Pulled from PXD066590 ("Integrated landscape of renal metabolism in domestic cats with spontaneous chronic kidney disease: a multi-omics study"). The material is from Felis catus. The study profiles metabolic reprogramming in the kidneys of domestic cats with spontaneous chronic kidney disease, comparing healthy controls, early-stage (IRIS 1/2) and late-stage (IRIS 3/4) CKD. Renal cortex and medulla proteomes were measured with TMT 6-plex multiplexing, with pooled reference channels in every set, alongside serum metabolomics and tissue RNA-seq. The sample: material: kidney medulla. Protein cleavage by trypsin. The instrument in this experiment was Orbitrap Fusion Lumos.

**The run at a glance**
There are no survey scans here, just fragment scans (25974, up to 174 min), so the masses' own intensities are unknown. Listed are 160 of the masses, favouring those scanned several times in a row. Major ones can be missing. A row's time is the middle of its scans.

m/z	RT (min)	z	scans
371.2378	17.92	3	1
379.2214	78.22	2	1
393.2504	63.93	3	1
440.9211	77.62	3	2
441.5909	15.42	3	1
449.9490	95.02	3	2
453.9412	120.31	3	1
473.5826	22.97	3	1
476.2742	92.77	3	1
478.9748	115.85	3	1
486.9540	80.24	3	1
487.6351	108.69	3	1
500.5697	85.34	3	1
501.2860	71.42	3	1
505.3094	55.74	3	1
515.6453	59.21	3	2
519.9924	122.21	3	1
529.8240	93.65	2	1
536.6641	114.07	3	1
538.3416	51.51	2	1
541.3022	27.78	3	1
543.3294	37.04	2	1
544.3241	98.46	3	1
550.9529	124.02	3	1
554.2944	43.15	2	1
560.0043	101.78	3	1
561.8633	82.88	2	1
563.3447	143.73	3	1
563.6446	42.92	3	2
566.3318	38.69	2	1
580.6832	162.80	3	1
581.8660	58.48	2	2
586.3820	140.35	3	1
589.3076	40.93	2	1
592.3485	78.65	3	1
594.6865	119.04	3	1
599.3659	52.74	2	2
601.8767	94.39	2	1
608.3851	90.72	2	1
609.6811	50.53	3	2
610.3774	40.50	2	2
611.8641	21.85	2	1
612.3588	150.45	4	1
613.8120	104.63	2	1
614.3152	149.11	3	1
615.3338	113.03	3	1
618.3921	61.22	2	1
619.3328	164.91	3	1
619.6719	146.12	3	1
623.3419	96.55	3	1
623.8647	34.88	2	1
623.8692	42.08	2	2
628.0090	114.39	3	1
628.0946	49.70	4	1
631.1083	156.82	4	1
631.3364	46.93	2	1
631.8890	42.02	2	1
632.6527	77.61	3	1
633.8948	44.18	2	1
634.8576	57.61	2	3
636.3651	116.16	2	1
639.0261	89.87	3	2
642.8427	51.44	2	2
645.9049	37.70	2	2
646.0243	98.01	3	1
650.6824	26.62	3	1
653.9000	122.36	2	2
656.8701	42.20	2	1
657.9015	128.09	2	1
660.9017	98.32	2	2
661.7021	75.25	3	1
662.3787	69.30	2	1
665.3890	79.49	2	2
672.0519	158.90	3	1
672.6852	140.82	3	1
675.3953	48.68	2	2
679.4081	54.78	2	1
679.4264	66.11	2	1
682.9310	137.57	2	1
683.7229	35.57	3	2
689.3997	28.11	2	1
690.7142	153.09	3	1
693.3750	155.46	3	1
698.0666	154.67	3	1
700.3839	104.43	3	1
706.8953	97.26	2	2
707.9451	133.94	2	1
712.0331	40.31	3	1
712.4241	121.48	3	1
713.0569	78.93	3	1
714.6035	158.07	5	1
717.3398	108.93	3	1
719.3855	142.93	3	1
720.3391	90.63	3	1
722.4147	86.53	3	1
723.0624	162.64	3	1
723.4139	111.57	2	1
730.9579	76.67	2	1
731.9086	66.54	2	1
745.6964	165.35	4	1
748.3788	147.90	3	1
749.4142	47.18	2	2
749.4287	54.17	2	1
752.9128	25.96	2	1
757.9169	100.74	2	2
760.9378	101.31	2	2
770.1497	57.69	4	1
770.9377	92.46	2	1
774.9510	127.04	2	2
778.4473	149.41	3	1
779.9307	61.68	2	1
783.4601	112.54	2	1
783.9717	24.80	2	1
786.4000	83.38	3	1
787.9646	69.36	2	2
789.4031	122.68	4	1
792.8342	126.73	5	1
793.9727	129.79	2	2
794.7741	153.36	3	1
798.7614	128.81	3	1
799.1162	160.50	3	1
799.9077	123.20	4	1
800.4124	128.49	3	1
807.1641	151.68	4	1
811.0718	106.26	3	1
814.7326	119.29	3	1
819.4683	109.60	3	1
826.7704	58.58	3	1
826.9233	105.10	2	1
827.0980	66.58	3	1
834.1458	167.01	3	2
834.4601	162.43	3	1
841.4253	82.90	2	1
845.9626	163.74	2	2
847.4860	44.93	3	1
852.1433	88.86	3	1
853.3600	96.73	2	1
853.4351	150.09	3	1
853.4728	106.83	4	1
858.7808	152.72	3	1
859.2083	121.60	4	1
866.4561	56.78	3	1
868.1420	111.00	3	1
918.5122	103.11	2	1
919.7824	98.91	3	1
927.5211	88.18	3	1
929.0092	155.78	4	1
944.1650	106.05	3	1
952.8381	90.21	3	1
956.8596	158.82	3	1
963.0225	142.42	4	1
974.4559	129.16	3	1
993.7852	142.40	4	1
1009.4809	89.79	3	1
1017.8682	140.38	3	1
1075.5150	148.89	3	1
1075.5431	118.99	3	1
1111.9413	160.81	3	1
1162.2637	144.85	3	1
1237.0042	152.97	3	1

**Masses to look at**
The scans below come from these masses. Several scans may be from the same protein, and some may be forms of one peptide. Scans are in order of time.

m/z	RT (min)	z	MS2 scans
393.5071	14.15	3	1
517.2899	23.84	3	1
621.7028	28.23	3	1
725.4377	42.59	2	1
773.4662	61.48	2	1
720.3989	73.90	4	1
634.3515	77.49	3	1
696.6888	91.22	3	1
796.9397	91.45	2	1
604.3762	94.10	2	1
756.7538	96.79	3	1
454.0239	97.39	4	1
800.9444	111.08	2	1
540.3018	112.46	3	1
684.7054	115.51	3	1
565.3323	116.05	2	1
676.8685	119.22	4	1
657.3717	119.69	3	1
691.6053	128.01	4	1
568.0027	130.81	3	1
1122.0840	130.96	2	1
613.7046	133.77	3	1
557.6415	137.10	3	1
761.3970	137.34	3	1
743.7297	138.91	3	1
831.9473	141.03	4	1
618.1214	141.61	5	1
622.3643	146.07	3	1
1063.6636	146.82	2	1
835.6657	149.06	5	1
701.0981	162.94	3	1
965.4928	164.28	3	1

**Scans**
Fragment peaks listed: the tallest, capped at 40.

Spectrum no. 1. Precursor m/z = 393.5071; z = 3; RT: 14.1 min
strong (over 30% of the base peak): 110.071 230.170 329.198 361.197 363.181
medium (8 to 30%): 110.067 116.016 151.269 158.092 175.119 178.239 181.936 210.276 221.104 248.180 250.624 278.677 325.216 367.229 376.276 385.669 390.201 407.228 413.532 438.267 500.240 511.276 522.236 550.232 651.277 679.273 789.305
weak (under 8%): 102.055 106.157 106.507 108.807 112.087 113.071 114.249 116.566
Potential peptides: {"(+229.16)-C(+57.02)C(+57.02)EHGMR": "99%"}
Source protein: Complement C3 (C3, A0ABI8ASN1)
Labelled peaks:
| m/z | ion |
|---|---|
| 175.119 | y1 |
| 363.181 | y3 |
| 500.240 | y4 |
| 250.624 | y4^2 |
| 789.305 | y6 |
| 390.201 | b1 |
| 550.232 | b2 |
| 679.273 | b3 |
| 158.092 | y1-NH3 |
| 522.236 | a2 |
| 651.277 | a3 |
| 102.055 | immonium E |
| 110.071 | immonium H |
| 112.087 | immonium R-NH3 |
| 230.170 | cleaved tag |

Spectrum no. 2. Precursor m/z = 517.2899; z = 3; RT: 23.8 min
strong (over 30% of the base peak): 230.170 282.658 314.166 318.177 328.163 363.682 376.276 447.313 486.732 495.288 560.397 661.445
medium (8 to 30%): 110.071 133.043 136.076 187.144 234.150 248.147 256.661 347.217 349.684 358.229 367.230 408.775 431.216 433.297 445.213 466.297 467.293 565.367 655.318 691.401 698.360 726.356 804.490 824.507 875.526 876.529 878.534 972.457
Potential peptides: {"(+229.16)-QHC(+57.02)AYTIAK(+229.16)": "99%"}
Source protein: Hydroxysteroid dehydrogenase-like protein 2 (HSDL2, A0ABI7WY11)
Labelled peaks:
| m/z | ion |
|---|---|
| 376.276 | y1 |
| 447.313 | y2 |
| 560.397 | y3 |
| 661.445 | y4 |
| 824.507 | y5 |
| 358.229 | b1 |
| 495.288 | b2 |
| 248.147 | b2^2 |
| 655.318 | b3 |
| 328.163 | b3^2 |
| 726.356 | b4 |
| 363.682 | b4^2 |
| 445.213 | b5^2 |
| 972.457 | b6-H2O |
| 486.732 | b6-H2O^2 |
| 467.293 | a2 |
| 698.360 | a4 |
| 110.071 | immonium H |
| 133.043 | immonium C(cam) |
| 136.076 | immonium Y |
| 230.170 | cleaved tag |

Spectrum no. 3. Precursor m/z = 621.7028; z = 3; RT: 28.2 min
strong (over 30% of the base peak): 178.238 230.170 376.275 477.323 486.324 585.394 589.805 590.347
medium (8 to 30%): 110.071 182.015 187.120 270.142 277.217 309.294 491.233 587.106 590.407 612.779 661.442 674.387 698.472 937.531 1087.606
Potential peptides: {"K(+229.16)QVLSSENSALTK(+229.16)": "90%", "(+229.16)-KQVLSSENSALTK(+229.16)": "5%"}
The peaks do not settle the modification site.
Source protein: Complement C3 (C3, A0ABI8ASN1)
Labelled peaks (top candidate):
| m/z | ion |
|---|---|
| 376.275 | y1 |
| 477.323 | y2 |
| 590.407 | y3 |
| 661.442 | y4 |
| 486.324 | b2 |
| 585.394 | b3 |
| 698.472 | b4 |
| 230.170 | cleaved tag |

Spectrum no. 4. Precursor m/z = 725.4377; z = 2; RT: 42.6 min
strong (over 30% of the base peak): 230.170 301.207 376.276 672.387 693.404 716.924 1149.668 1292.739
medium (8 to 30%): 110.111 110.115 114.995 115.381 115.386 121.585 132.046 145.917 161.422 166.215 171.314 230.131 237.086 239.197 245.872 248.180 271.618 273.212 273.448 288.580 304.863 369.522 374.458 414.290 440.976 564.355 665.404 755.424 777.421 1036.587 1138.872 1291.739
Potential peptides: {"(+229.16)-ALGSNLTSTK(+229.16)": "99%"}
Source protein: Spectrin repeat containing nuclear envelope protein 2 (SYNE2, A0ABI7ZZI7)
Labelled peaks:
| m/z | ion |
|---|---|
| 376.276 | y1 |
| 564.355 | y3 |
| 665.404 | y4 |
| 1036.587 | y8 |
| 1149.668 | y9 |
| 301.207 | b1 |
| 414.290 | b2 |
| 672.387 | b5 |
| 273.212 | a1 |
| 716.924 | prec-NH3^2 |
| 230.170 | cleaved tag |

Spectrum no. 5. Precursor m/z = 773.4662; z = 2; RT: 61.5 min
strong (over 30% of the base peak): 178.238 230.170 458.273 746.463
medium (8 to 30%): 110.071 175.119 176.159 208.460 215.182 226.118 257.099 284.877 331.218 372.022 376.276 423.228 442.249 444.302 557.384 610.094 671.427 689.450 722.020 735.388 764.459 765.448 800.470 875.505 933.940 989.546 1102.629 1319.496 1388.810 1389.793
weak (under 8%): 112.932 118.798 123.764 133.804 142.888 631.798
Potential peptides: {"(+229.16)-TLLNEPSSVK(+229.16)": "99%"}
Source protein: Prominin 2 (PROM2, A0ABI7XZV1)
Labelled peaks:
| m/z | ion |
|---|---|
| 376.276 | y1 |
| 746.463 | y5 |
| 875.505 | y6 |
| 989.546 | y7 |
| 1102.629 | y8 |
| 331.218 | b1 |
| 444.302 | b2 |
| 557.384 | b3 |
| 671.427 | b4 |
| 800.470 | b5 |
| 764.459 | prec-H2O^2 |
| 230.170 | cleaved tag |

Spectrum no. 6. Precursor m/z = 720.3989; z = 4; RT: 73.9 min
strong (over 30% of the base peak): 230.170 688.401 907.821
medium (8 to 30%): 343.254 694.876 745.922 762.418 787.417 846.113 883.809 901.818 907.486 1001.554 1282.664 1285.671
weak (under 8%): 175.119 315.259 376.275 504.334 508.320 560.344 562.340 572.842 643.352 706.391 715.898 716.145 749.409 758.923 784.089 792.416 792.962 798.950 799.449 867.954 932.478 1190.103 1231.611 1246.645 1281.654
Potential peptides: {"(+229.16)-LWK(+229.16)EEEDGQWK(+229.16)EEQK(+229.16)": "99%"}
Source protein: Protein SEC13 homolog (SEC13, A0ABI7X234)
Labelled peaks:
| m/z | ion |
|---|---|
| 376.275 | y1 |
| 504.334 | y2 |
| 762.418 | y4 |
| 560.344 | y5^2 |
| 745.922 | y8^2 |
| 867.954 | y10^2 |
| 932.478 | y11^2 |
| 784.089 | y13^3 |
| 846.113 | y14^3 |
| 343.254 | b1 |
| 508.320 | b4^2 |
| 572.842 | b5^2 |
| 694.876 | b7^2 |
| 787.417 | b9^2 |
| 706.391 | b11^3 |
| 749.409 | b12^3 |
| 792.416 | b13^3 |
| 315.259 | a1 |
| 715.898 | prec-H2O^4 |
| 716.145 | prec-NH3^4 |
| 230.170 | cleaved tag |

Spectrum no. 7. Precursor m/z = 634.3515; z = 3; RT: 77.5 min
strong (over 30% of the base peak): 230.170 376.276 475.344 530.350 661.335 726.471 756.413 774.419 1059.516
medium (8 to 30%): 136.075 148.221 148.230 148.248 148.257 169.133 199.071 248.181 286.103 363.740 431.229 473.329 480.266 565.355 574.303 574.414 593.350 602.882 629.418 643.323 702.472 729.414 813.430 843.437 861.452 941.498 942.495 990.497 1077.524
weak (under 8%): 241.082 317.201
Potential peptides: {"(+229.16)-SYLYGQEEQVVK(+229.16)": "99%"}
Source protein: IQ motif containing GTPase activating protein 2 (IQGAP2, A0ABI7Z515)
Labelled peaks:
| m/z | ion |
|---|---|
| 376.276 | y1 |
| 475.344 | y2 |
| 574.414 | y3 |
| 702.472 | y4 |
| 317.201 | b1 |
| 480.266 | b2 |
| 593.350 | b3 |
| 756.413 | b4 |
| 813.430 | b5 |
| 941.498 | b6 |
| 565.355 | a3 |
| 136.075 | immonium Y |
| 230.170 | cleaved tag |

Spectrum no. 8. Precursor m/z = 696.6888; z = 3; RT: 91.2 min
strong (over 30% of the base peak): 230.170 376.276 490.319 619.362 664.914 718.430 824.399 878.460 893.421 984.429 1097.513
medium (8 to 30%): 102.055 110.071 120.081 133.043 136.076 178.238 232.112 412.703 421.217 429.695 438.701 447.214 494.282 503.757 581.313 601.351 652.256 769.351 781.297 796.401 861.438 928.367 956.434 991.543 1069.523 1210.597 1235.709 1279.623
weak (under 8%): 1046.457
Potential peptides: {"(+229.16)-TYSNEC(+57.02)LLC(+57.02)VENK(+229.16)": "99%"}
Source protein: Serine protease inhibitor Kazal-type 1 (SPINK1, A0ABI7Z5B4)
Labelled peaks:
| m/z | ion |
|---|---|
| 376.276 | y1 |
| 490.319 | y2 |
| 619.362 | y3 |
| 718.430 | y4 |
| 878.460 | y5 |
| 991.543 | y6 |
| 494.282 | b2 |
| 581.313 | b3 |
| 824.399 | b5 |
| 984.429 | b6 |
| 1097.513 | b7 |
| 1210.597 | b8 |
| 601.351 | y3-H2O |
| 861.438 | y5-NH3 |
| 796.401 | a5 |
| 956.434 | a6 |
| 1069.523 | a7 |
| 102.055 | immonium E |
| 133.043 | immonium C(cam) |
| 136.076 | immonium Y |
| 230.170 | cleaved tag |

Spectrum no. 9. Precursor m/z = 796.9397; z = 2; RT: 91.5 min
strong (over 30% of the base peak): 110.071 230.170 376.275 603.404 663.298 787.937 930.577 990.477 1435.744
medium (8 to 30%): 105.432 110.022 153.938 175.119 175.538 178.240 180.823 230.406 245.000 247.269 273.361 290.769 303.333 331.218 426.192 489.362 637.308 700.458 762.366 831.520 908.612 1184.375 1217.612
Potential peptides: {"(+229.16)-TC(+57.02)GDVLDNLK(+229.16)": "99%"}
Source protein: PABS domain-containing protein (SMS, A0ABI7VXD0)
Labelled peaks:
| m/z | ion |
|---|---|
| 376.275 | y1 |
| 489.362 | y2 |
| 603.404 | y3 |
| 831.520 | y5 |
| 930.577 | y6 |
| 331.218 | b1 |
| 663.298 | b4 |
| 762.366 | b5 |
| 990.477 | b7 |
| 1217.612 | b9 |
| 787.937 | prec-H2O^2 |
| 230.170 | cleaved tag |

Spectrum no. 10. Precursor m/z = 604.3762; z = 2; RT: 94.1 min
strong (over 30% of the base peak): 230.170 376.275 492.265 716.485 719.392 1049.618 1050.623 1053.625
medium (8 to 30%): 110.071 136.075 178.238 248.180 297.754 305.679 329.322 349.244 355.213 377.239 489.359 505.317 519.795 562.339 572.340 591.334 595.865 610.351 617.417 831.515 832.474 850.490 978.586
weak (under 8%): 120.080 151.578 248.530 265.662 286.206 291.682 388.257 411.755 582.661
Potential peptides: no reliable match

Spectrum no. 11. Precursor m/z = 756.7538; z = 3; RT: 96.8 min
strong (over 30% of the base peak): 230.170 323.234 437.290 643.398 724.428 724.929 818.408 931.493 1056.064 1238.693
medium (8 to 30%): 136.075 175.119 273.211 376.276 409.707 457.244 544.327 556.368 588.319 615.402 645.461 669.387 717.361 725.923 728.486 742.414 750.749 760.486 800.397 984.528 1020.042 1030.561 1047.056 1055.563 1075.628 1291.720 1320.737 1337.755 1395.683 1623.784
Potential peptides: {"(+229.16)-AGTEETIVYSDIDLK(+229.16)R": "99%"}
Source protein: Omega-amidase NIT2 (NIT2, A0ABI7X8I0)
Labelled peaks:
| m/z | ion |
|---|---|
| 175.119 | y1 |
| 645.461 | y3 |
| 323.234 | y3^2 |
| 760.486 | y4 |
| 437.290 | y5^2 |
| 1075.628 | y7 |
| 1238.693 | y8 |
| 1337.755 | y9 |
| 669.387 | y9^2 |
| 725.923 | y10^2 |
| 984.528 | y15^2 |
| 588.319 | b4 |
| 717.361 | b5 |
| 818.408 | b6 |
| 931.493 | b7 |
| 1030.561 | b8 |
| 1395.683 | b11 |
| 1623.784 | b13 |
| 1320.737 | y9-NH3 |
| 800.397 | b6-H2O |
| 273.211 | a1 |
| 750.749 | prec-H2O^3 |
| 136.075 | immonium Y |
| 230.170 | cleaved tag |

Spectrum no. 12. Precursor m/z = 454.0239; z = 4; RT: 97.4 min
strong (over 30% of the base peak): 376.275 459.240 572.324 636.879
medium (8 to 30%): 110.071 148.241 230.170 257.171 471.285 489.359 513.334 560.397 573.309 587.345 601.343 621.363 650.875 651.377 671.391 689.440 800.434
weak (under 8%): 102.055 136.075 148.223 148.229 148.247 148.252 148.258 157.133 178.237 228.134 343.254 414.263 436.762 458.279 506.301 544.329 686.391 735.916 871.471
Potential peptides: {"(+229.16)-LDDLVRPYVHK(+229.16)": "99%"}
Source protein: Splicing factor 3b subunit 1 (SF3B1, A0ABI7YAB4)
Labelled peaks:
| m/z | ion |
|---|---|
| 376.275 | y1 |
| 513.334 | y2 |
| 257.171 | y2^2 |
| 436.762 | y5^2 |
| 414.263 | y8^3 |
| 735.916 | y10^2 |
| 343.254 | b1 |
| 458.279 | b2 |
| 573.309 | b3 |
| 686.391 | b4 |
| 471.285 | b6^2 |
| 601.343 | b8^2 |
| 650.875 | b9^2 |
| 506.301 | y6-NH3^2 |
| 110.071 | immonium H |
| 136.075 | immonium Y |
| 230.170 | cleaved tag |
| 651.377 | b9^2 isotope |

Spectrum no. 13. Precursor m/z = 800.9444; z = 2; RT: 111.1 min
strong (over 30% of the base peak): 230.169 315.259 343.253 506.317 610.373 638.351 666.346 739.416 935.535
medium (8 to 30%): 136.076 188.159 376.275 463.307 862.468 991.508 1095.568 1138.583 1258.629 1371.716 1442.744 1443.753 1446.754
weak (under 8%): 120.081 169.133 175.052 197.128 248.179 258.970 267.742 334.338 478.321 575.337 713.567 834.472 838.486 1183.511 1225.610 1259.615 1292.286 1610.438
Potential peptides: {"(+229.16)-LYC(+57.02)PVEFSK(+229.16)": "99%"}
Source protein: PABS domain-containing protein (SMS, A0ABI7VXD0)
Labelled peaks:
| m/z | ion |
|---|---|
| 376.275 | y1 |
| 463.307 | y2 |
| 610.373 | y3 |
| 739.416 | y4 |
| 838.486 | y5 |
| 935.535 | y6 |
| 1095.568 | y7 |
| 1258.629 | y8 |
| 343.253 | b1 |
| 506.317 | b2 |
| 666.346 | b3 |
| 862.468 | b5 |
| 991.508 | b6 |
| 1138.583 | b7 |
| 1225.610 | b8 |
| 315.259 | a1 |
| 478.321 | a2 |
| 638.351 | a3 |
| 834.472 | a5 |
| 169.133 | internal PV-CO |
| 197.128 | internal PV |
| 120.081 | immonium F |
| 136.076 | immonium Y |
| 230.169 | cleaved tag |

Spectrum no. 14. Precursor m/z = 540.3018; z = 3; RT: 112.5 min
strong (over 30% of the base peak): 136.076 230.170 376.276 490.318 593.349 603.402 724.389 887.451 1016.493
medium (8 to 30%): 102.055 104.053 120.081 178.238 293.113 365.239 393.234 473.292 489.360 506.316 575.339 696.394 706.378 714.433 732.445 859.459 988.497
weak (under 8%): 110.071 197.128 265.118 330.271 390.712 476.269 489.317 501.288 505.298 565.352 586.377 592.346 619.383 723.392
Potential peptides: {"(+229.16)-YISMYELNK(+229.16)": "99%"}
Source protein: a variant or close relative of Complement C3 (C3, A0ABI8ASN1)
Labelled peaks:
| m/z | ion |
|---|---|
| 376.276 | y1 |
| 490.318 | y2 |
| 603.402 | y3 |
| 732.445 | y4 |
| 393.234 | b1 |
| 506.316 | b2 |
| 593.349 | b3 |
| 724.389 | b4 |
| 887.451 | b5 |
| 1016.493 | b6 |
| 473.292 | y2-NH3 |
| 586.377 | y3-NH3 |
| 714.433 | y4-H2O |
| 575.339 | b3-H2O |
| 706.378 | b4-H2O |
| 365.239 | a1 |
| 565.352 | a3 |
| 696.394 | a4 |
| 859.459 | a5 |
| 988.497 | a6 |
| 265.118 | internal YE-CO |
| 293.113 | internal YE |
| 102.055 | immonium E |
| 104.053 | immonium M |
| 136.076 | immonium Y |
| 230.170 | cleaved tag |

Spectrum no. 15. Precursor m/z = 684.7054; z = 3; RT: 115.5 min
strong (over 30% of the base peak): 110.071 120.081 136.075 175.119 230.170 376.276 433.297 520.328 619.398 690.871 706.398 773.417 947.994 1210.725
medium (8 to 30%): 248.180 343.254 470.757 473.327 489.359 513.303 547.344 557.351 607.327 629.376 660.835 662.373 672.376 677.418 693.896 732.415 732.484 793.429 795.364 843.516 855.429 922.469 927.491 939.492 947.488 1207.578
Potential peptides: {"(+229.16)-IVDDLK(+229.16)DEAEQYR": "99%"}
Source protein: Splicing factor 3b subunit 1 (SF3B1, A0ABI7YAB4)
Labelled peaks:
| m/z | ion |
|---|---|
| 175.119 | y1 |
| 795.364 | y6 |
| 690.871 | y9^2 |
| 855.429 | y12^2 |
| 343.254 | b1 |
| 557.351 | b3 |
| 672.376 | b4 |
| 629.376 | b7^2 |
| 693.896 | b8^2 |
| 939.492 | b12^2 |
| 136.075 | immonium Y |
| 230.170 | cleaved tag |

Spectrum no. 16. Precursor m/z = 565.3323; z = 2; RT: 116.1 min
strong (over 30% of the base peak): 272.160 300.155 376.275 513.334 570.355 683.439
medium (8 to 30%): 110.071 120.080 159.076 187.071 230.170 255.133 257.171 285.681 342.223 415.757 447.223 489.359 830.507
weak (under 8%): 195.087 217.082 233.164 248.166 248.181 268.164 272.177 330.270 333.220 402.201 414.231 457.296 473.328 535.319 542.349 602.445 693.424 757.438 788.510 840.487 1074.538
Potential peptides: none found

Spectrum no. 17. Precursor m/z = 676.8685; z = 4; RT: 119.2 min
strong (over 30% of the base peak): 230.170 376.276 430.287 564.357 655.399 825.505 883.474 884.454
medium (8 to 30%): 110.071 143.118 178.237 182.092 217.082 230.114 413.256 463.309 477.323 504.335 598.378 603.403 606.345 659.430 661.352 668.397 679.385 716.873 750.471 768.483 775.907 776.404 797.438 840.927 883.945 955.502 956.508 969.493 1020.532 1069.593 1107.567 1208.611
Potential peptides: {"(+229.16)-SLPAGLGLSETQITSHGFDSTK(+229.16)": "99%"}
Source protein: AH domain-containing protein (ARFIP1, A0ABI7ZCG1)
Labelled peaks:
| m/z | ion |
|---|---|
| 376.276 | y1 |
| 477.323 | y2 |
| 564.357 | y3 |
| 679.385 | y4 |
| 883.474 | y6 |
| 1020.532 | y7 |
| 1107.567 | y8 |
| 1208.611 | y9 |
| 661.352 | y10^2 |
| 775.907 | y12^2 |
| 883.945 | y14^2 |
| 430.287 | b2 |
| 598.378 | b4 |
| 655.399 | b5 |
| 768.483 | b6 |
| 825.505 | b7 |
| 716.873 | y11-NH3^2 |
| 750.471 | b6-H2O |
| 217.082 | internal SE |
| 230.114 | internal TQ |
| 110.071 | immonium H |
| 230.170 | cleaved tag |
| 776.404 | y12^2 isotope |
| 884.454 | y14^2 isotope |

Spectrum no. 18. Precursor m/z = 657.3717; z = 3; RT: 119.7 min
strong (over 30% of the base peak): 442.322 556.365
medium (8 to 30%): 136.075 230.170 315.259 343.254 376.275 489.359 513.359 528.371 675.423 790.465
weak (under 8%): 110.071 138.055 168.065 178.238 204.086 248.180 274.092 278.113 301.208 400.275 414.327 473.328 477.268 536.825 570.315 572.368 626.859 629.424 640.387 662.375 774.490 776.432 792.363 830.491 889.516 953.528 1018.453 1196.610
Potential peptides: {"(+229.16)-AVLYNYQDVGELK(+229.16)": "99%"}
Source protein: Complement C3 (C3, A0ABI8ASN1)
Labelled peaks:
| m/z | ion |
|---|---|
| 376.275 | y1 |
| 489.359 | y2 |
| 675.423 | y4 |
| 774.490 | y5 |
| 889.516 | y6 |
| 301.208 | b1 |
| 400.275 | b2 |
| 513.359 | b3 |
| 790.465 | b5 |
| 953.528 | b6 |
| 1196.610 | b8 |
| 136.075 | immonium Y |
| 230.170 | cleaved tag |

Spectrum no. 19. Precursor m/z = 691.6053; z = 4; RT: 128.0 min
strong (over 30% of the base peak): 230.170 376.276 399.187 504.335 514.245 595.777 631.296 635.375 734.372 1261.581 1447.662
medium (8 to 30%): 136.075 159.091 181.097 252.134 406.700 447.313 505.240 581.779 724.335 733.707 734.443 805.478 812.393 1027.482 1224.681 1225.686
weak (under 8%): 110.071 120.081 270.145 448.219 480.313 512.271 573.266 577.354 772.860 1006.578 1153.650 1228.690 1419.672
Potential peptides: {"(+229.16)-HLC(+57.02)GDTNYAWPTAEIAVMGAK(+229.16)": "99%"}
Source protein: Propionyl-CoA carboxylase beta chain, mitochondrial (PCCB, A0ABI7ZI80)
Labelled peaks:
| m/z | ion |
|---|---|
| 376.276 | y1 |
| 447.313 | y2 |
| 504.335 | y3 |
| 635.375 | y4 |
| 734.443 | y5 |
| 805.478 | y6 |
| 480.313 | b2 |
| 812.393 | b5 |
| 406.700 | b5^2 |
| 1027.482 | b7 |
| 514.245 | b7^2 |
| 595.777 | b8^2 |
| 1261.581 | b9 |
| 631.296 | b9^2 |
| 1447.662 | b10 |
| 724.335 | b10^2 |
| 772.860 | b11^2 |
| 448.219 | b6-H2O^2 |
| 505.240 | b7-H2O^2 |
| 1419.672 | a10 |
| 252.134 | internal PTA-H2O |
| 270.145 | internal PTA |
| 399.187 | internal PTAE |
| 512.271 | internal PTAEI |
| 110.071 | immonium H |
| 136.075 | immonium Y |
| 159.091 | immonium W |
| 230.170 | cleaved tag |

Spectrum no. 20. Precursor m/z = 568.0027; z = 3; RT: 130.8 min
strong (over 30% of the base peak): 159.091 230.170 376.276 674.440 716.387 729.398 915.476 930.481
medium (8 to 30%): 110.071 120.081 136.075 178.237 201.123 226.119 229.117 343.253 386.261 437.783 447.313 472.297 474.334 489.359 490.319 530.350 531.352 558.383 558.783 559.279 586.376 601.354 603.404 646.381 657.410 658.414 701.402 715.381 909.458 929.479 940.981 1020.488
Potential peptides: {"(+229.16)-LEEQWLALNK(+229.16)": "99%"}
Source protein: Spectrin repeat containing nuclear envelope protein 2 (SYNE2, A0ABI7ZZI7)
Labelled peaks:
| m/z | ion |
|---|---|
| 376.276 | y1 |
| 490.319 | y2 |
| 603.404 | y3 |
| 674.440 | y4 |
| 343.253 | b1 |
| 472.297 | b2 |
| 729.398 | b4 |
| 915.476 | b5 |
| 586.376 | y3-NH3 |
| 657.410 | y4-NH3 |
| 701.402 | a4 |
| 159.091 | immonium W |
| 230.170 | cleaved tag |

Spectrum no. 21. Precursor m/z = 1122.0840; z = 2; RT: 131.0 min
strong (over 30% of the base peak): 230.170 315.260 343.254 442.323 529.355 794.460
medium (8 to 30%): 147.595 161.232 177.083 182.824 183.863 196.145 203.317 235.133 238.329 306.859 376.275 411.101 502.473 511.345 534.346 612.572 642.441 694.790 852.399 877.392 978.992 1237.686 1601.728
Potential peptides: {"(+229.16)-IVSLPEC(+57.02)FNC(+57.02)PYGTK(+229.16)": "99%"}
Source protein: Omega-amidase NIT2 (NIT2, A0ABI7X8I0)
Labelled peaks:
| m/z | ion |
|---|---|
| 376.275 | y1 |
| 534.346 | y3 |
| 794.460 | y5 |
| 1601.728 | y11 |
| 343.254 | b1 |
| 442.323 | b2 |
| 529.355 | b3 |
| 642.441 | b4 |
| 511.345 | b3-H2O |
| 315.260 | a1 |
| 230.170 | cleaved tag |

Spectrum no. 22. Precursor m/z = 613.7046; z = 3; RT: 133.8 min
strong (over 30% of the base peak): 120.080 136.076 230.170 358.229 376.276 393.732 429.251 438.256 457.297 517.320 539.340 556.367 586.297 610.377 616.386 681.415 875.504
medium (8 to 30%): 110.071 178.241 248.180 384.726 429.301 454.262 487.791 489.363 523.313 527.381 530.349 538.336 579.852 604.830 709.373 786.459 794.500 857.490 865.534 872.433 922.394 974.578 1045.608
Potential peptides: {"(+229.16)-STVVSTAVALAAYK(+229.16)": "99%"}
Source protein: a variant or close relative of Xanthine dehydrogenase/oxidase (XDH, Q9MYW6)
Labelled peaks:
| m/z | ion |
|---|---|
| 376.276 | y1 |
| 539.340 | y2 |
| 610.377 | y3 |
| 681.415 | y4 |
| 794.500 | y5 |
| 865.534 | y6 |
| 517.320 | b3 |
| 616.386 | b4 |
| 875.504 | b7 |
| 974.578 | b8 |
| 1045.608 | b9 |
| 786.459 | b6-H2O |
| 857.490 | b7-H2O |
| 136.076 | immonium Y |
| 230.170 | cleaved tag |

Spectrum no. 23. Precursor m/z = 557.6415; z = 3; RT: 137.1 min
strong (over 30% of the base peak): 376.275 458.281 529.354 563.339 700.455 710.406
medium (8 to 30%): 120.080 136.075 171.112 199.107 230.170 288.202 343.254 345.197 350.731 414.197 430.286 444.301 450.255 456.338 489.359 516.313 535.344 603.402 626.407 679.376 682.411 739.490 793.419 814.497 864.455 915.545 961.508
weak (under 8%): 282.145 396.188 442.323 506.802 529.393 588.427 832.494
Potential peptides: {"(+229.16)-YGLFPANYVELR": "99%"}
Source protein: SH3 domain-containing protein (CTTN, A0ABI8AHT1)
Labelled peaks:
| m/z | ion |
|---|---|
| 288.202 | y2 |
| 516.313 | y4 |
| 679.376 | y5 |
| 793.419 | y6 |
| 864.455 | y7 |
| 961.508 | y8 |
| 450.255 | b2 |
| 563.339 | b3 |
| 710.406 | b4 |
| 535.344 | a3 |
| 682.411 | a4 |
| 120.080 | immonium F |
| 136.075 | immonium Y |
| 230.170 | cleaved tag |

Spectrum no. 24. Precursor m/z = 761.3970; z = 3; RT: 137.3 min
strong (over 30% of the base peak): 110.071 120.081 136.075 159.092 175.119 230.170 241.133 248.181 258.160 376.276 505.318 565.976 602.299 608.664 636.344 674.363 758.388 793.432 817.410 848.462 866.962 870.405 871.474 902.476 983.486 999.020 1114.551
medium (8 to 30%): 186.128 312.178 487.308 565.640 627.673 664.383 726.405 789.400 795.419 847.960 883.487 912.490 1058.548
Potential peptides: {"(+229.16)-ELNAC(+57.02)LQQLLSLQDDHR": "90%"}
Source protein: Spectrin repeat containing nuclear envelope protein 2 (SYNE2, A0ABI7ZZI7)
Labelled peaks:
| m/z | ion |
|---|---|
| 175.119 | y1 |
| 312.178 | y2 |
| 870.405 | y7 |
| 983.486 | y8 |
| 817.410 | b5 |
| 1058.548 | b7 |
| 110.071 | immonium H |
| 230.170 | cleaved tag |

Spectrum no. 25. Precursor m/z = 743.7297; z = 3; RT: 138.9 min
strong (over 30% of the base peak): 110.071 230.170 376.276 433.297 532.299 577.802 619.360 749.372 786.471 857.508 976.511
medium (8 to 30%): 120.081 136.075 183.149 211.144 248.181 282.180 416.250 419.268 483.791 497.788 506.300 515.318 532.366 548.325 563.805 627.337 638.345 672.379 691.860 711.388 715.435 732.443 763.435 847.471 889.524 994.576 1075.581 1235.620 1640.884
Potential peptides: {"(+229.16)-WVLSAAHC(+57.02)VEDLADGK(+229.16)": "99%"}
Source protein: Complement factor D (MPP2, A0ABI8A739)
Labelled peaks:
| m/z | ion |
|---|---|
| 376.276 | y1 |
| 433.297 | y2 |
| 548.325 | y3 |
| 619.360 | y4 |
| 732.443 | y5 |
| 847.471 | y6 |
| 976.511 | y7 |
| 1075.581 | y8 |
| 1235.620 | y9 |
| 416.250 | b1 |
| 515.318 | b2 |
| 715.435 | b4 |
| 786.471 | b5 |
| 857.508 | b6 |
| 994.576 | b7 |
| 497.788 | b7^2 |
| 577.802 | b8^2 |
| 627.337 | b9^2 |
| 691.860 | b10^2 |
| 749.372 | b11^2 |
| 110.071 | immonium H |
| 230.170 | cleaved tag |

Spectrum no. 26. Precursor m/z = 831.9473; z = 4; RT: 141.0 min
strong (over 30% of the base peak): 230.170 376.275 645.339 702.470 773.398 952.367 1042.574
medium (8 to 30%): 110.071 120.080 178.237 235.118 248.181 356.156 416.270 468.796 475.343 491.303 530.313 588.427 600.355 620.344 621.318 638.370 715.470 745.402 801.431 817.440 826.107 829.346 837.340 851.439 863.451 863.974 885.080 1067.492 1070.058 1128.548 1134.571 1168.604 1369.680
Potential peptides: {"(+229.16)-SVNDQPSGNLPFLK(+229.16)PDDIQYFDK(+229.16)": "99%"}
Source protein: Splicing factor 3b subunit 1 (SF3B1, A0ABI7YAB4)
Labelled peaks:
| m/z | ion |
|---|---|
| 376.275 | y1 |
| 491.303 | y2 |
| 638.370 | y3 |
| 801.431 | y4 |
| 1042.574 | y6 |
| 1369.680 | y9 |
| 863.974 | y10^2 |
| 416.270 | b2 |
| 530.313 | b3 |
| 645.339 | b4 |
| 773.398 | b5 |
| 1128.548 | b9 |
| 745.402 | a5 |
| 356.156 | internal PSGN |
| 715.470 | internal PFLK(+229.16) |
| 120.080 | immonium F |
| 230.170 | cleaved tag |

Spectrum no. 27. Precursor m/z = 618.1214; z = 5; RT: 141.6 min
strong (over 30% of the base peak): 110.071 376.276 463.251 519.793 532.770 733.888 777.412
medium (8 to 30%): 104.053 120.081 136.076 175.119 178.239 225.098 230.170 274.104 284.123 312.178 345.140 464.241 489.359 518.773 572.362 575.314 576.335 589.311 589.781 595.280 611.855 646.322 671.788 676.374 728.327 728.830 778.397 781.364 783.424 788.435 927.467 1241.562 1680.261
Potential peptides: {"(+229.16)-TDLTQHILAEDVMVLEEQTEHLHR": "99%"}
Source protein: Spectrin repeat containing nuclear envelope protein 2 (SYNE2, A0ABI7ZZI7)
Labelled peaks:
| m/z | ion |
|---|---|
| 175.119 | y1 |
| 312.178 | y2 |
| 589.781 | y9^2 |
| 646.322 | y10^2 |
| 464.241 | y11^3 |
| 788.435 | b5 |
| 463.251 | b6^2 |
| 519.793 | b7^2 |
| 576.335 | b8^2 |
| 611.855 | b9^2 |
| 676.374 | b10^2 |
| 733.888 | b11^2 |
| 783.424 | b12^2 |
| 104.053 | immonium M |
| 110.071 | immonium H |
| 230.170 | cleaved tag |

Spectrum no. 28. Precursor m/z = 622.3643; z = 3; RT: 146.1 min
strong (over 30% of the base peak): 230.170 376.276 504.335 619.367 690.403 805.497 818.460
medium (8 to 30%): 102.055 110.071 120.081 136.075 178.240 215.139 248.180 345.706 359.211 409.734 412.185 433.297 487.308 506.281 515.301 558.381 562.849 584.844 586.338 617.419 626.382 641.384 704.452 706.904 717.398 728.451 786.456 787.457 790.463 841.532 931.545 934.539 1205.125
Potential peptides: {"(+229.16)-EFLAQLETSLQK(+229.16)": "99%"}
Source protein: Spectrin repeat containing nuclear envelope protein 2 (SYNE2, A0ABI7ZZI7)
Labelled peaks:
| m/z | ion |
|---|---|
| 376.276 | y1 |
| 504.335 | y2 |
| 617.419 | y3 |
| 704.452 | y4 |
| 805.497 | y5 |
| 934.539 | y6 |
| 359.211 | b1 |
| 506.281 | b2 |
| 619.367 | b3 |
| 690.403 | b4 |
| 818.460 | b5 |
| 931.545 | b6 |
| 487.308 | y2-NH3 |
| 790.463 | a5 |
| 102.055 | immonium E |
| 120.081 | immonium F |
| 230.170 | cleaved tag |

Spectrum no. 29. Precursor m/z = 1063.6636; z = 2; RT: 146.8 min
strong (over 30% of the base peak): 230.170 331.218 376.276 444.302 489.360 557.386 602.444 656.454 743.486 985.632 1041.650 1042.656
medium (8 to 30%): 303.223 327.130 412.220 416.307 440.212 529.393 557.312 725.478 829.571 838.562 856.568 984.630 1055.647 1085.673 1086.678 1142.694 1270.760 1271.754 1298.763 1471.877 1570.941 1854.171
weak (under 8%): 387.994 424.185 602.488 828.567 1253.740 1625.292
Potential peptides: {"(+229.16)-TIIVSIQTPDNILIK(+229.16)": "99%"}
Source protein: Complement C3 (C3, A0ABI8ASN1)
Labelled peaks:
| m/z | ion |
|---|---|
| 376.276 | y1 |
| 489.360 | y2 |
| 602.444 | y3 |
| 829.571 | y5 |
| 1041.650 | y7 |
| 1142.694 | y8 |
| 1270.760 | y9 |
| 331.218 | b1 |
| 444.302 | b2 |
| 557.386 | b3 |
| 656.454 | b4 |
| 743.486 | b5 |
| 856.568 | b6 |
| 984.630 | b7 |
| 1085.673 | b8 |
| 1253.740 | y9-NH3 |
| 725.478 | b5-H2O |
| 838.562 | b6-H2O |
| 303.223 | a1 |
| 416.307 | a2 |
| 529.393 | a3 |
| 327.130 | internal PDN |
| 440.212 | internal PDNI |
| 230.170 | cleaved tag |
| 1042.656 | y7 isotope |
| 1271.754 | y9 isotope |

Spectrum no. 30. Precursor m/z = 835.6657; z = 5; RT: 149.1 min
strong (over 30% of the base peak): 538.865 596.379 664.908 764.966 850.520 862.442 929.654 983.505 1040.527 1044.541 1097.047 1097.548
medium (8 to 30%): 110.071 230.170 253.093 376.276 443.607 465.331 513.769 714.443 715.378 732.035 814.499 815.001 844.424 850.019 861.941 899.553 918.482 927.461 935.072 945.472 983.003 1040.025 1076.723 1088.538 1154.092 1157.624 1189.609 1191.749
Potential peptides: {"(+229.16)-LENEETVLLEAHDLENNIAVAVTVHDFPVK(+229.16)K(+229.16)": "99%"}
Source protein: Complement C3 (C3, A0ABI8ASN1)
Labelled peaks:
| m/z | ion |
|---|---|
| 376.276 | y1 |
| 929.654 | y4 |
| 465.331 | y4^2 |
| 1076.723 | y5 |
| 538.865 | y5^2 |
| 1191.749 | y6 |
| 596.379 | y6^2 |
| 664.908 | y7^2 |
| 443.607 | y7^3 |
| 714.443 | y8^2 |
| 764.966 | y9^2 |
| 814.499 | y10^2 |
| 850.019 | y11^2 |
| 899.553 | y12^2 |
| 935.072 | y13^2 |
| 715.378 | b4 |
| 844.424 | b5 |
| 945.472 | b6 |
| 1044.541 | b7 |
| 1157.624 | b8 |
| 861.941 | b13^2 |
| 918.482 | b14^2 |
| 983.003 | b15^2 |
| 1040.025 | b16^2 |
| 1097.047 | b17^2 |
| 927.461 | b6-H2O |
| 1088.538 | b17-NH3^2 |
| 253.093 | internal HD |
| 110.071 | immonium H |
| 230.170 | cleaved tag |
| 815.001 | y10^2 isotope |
| 850.520 | y11^2 isotope |
| 862.442 | b13^2 isotope |
| 983.505 | b15^2 isotope |
| 1040.527 | b16^2 isotope |
| 1097.548 | b17^2 isotope |

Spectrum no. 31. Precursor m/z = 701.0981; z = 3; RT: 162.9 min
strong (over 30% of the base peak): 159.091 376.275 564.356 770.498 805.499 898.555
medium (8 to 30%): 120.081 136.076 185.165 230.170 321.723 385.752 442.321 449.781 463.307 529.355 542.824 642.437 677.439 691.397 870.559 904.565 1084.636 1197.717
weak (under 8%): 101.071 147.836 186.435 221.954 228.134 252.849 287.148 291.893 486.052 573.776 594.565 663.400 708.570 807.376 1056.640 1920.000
Potential peptides: {"(+229.16)-LVSLQQWLVQLTSK(+229.16)": "99%"}
Source protein: ATP synthase F(0) complex subunit a (MT-ATP6, P48894)
Labelled peaks:
| m/z | ion |
|---|---|
| 376.275 | y1 |
| 463.307 | y2 |
| 564.356 | y3 |
| 677.439 | y4 |
| 805.499 | y5 |
| 904.565 | y6 |
| 442.321 | b2 |
| 529.355 | b3 |
| 642.437 | b4 |
| 770.498 | b5 |
| 898.555 | b6 |
| 1084.636 | b7 |
| 1197.717 | b8 |
| 870.559 | a6 |
| 1056.640 | a7 |
| 228.134 | internal VQ |
| 101.071 | immonium Q |
| 159.091 | immonium W |
| 230.170 | cleaved tag |

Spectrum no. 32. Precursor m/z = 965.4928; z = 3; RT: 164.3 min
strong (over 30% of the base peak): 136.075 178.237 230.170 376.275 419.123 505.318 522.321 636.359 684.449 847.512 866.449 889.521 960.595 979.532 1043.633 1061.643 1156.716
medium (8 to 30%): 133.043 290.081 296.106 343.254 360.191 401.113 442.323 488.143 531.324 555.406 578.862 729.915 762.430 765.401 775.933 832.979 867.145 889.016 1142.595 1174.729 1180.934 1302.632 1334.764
Potential peptides: {"(+229.16)-LVLEYLTIC(+57.02)EEC(+57.02)YITEMEK(+229.16)": "99%"}
Source protein: Glycine--tRNA ligase (A0ABI7YAH7)
Labelled peaks:
| m/z | ion |
|---|---|
| 376.275 | y1 |
| 505.318 | y2 |
| 636.359 | y3 |
| 765.401 | y4 |
| 866.449 | y5 |
| 979.532 | y6 |
| 1142.595 | y7 |
| 1302.632 | y8 |
| 343.254 | b1 |
| 442.323 | b2 |
| 555.406 | b3 |
| 684.449 | b4 |
| 847.512 | b5 |
| 960.595 | b6 |
| 1061.643 | b7 |
| 1174.729 | b8 |
| 1334.764 | b9 |
| 1043.633 | b7-H2O |
| 1156.716 | b8-H2O |
| 290.081 | internal C(+57.02)E |
| 401.113 | internal C(+57.02)EE-H2O |
| 419.123 | internal C(+57.02)EE |
| 133.043 | immonium C(cam) |
| 136.075 | immonium Y |
| 230.170 | cleaved tag |

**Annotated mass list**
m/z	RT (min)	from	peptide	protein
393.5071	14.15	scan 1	(+229.16)-C(+57.02)C(+57.02)EHGMR	Complement C3 (A0ABI8ASN1)
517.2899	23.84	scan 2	(+229.16)-QHC(+57.02)AYTIAK(+229.16)	HSDL2
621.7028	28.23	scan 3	K(+229.16)QVLSSENSALTK(+229.16) (site uncertain)	Complement C3 (A0ABI8ASN1)
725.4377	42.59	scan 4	(+229.16)-ALGSNLTSTK(+229.16)	SYNE2
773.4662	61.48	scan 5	(+229.16)-TLLNEPSSVK(+229.16)	PROM2
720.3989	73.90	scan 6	(+229.16)-LWK(+229.16)EEEDGQWK(+229.16)EEQK(+229.16)	SEC13
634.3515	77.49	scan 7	(+229.16)-SYLYGQEEQVVK(+229.16)	IQGAP2
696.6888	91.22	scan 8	(+229.16)-TYSNEC(+57.02)LLC(+57.02)VENK(+229.16)	SPINK1
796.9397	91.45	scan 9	(+229.16)-TC(+57.02)GDVLDNLK(+229.16)	SMS
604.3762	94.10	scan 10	no label	-
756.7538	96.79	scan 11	(+229.16)-AGTEETIVYSDIDLK(+229.16)R	NIT2
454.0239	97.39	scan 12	(+229.16)-LDDLVRPYVHK(+229.16)	SF3B1
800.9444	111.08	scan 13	(+229.16)-LYC(+57.02)PVEFSK(+229.16)	SMS
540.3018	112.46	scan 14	(+229.16)-YISMYELNK(+229.16)	a variant or close relative of Complement C3 (A0ABI8ASN1)
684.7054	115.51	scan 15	(+229.16)-IVDDLK(+229.16)DEAEQYR	SF3B1
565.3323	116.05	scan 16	no label	-
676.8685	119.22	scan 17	(+229.16)-SLPAGLGLSETQITSHGFDSTK(+229.16)	ARFIP1
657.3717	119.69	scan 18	(+229.16)-AVLYNYQDVGELK(+229.16)	Complement C3 (A0ABI8ASN1)
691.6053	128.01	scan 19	(+229.16)-HLC(+57.02)GDTNYAWPTAEIAVMGAK(+229.16)	PCCB
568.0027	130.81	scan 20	(+229.16)-LEEQWLALNK(+229.16)	SYNE2
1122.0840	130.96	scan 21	(+229.16)-IVSLPEC(+57.02)FNC(+57.02)PYGTK(+229.16)	NIT2
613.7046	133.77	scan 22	(+229.16)-STVVSTAVALAAYK(+229.16)	a variant or close relative of XDH
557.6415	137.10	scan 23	(+229.16)-YGLFPANYVELR	CTTN
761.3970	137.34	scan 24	(+229.16)-ELNAC(+57.02)LQQLLSLQDDHR	SYNE2
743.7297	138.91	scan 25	(+229.16)-WVLSAAHC(+57.02)VEDLADGK(+229.16)	MPP2
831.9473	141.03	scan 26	(+229.16)-SVNDQPSGNLPFLK(+229.16)PDDIQYFDK(+229.16)	SF3B1
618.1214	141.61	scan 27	(+229.16)-TDLTQHILAEDVMVLEEQTEHLHR	SYNE2
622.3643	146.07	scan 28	(+229.16)-EFLAQLETSLQK(+229.16)	SYNE2
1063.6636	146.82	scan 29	(+229.16)-TIIVSIQTPDNILIK(+229.16)	Complement C3 (A0ABI8ASN1)
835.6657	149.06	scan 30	(+229.16)-LENEETVLLEAHDLENNIAVAVTVHDFPVK(+229.16)K(+229.16)	Complement C3 (A0ABI8ASN1)
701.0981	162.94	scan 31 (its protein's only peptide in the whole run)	(+229.16)-LVSLQQWLVQLTSK(+229.16)	MT-ATP6 (rests on one peptide)
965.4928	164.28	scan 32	(+229.16)-LVLEYLTIC(+57.02)EEC(+57.02)YITEMEK(+229.16)	Glycine--tRNA ligase (A0ABI7YAH7)

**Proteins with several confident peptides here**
- Scans 1, 3, 14, 18, 29 and 30: 6 peptides of Complement C3 (C3, A0ABI8ASN1) or of its close relatives.
- Scans 4, 20, 24, 27 and 28: 5 peptides of Spectrin repeat containing nuclear envelope protein 2 (SYNE2, A0ABI7ZZI7). These scans cover residues 530-541, 1941-1957, 3406-3415, 4858-4867 and 5811-5834 of its 6849 residues.
- Scans 9 and 13: 2 peptides of PABS domain-containing protein (SMS, A0ABI7VXD0). These scans cover residues 346-355 and 445-453 of its 476 residues.
- Scans 11 and 21: 2 peptides of Omega-amidase NIT2 (NIT2, A0ABI7X8I0). These scans cover residues 36-50 and 233-248 of its 274 residues.
- Scans 12, 15 and 26: 3 peptides of Splicing factor 3b subunit 1 (SF3B1, A0ABI7YAB4). These scans cover residues 469-491, 577-587 and 867-879 of its 1318 residues.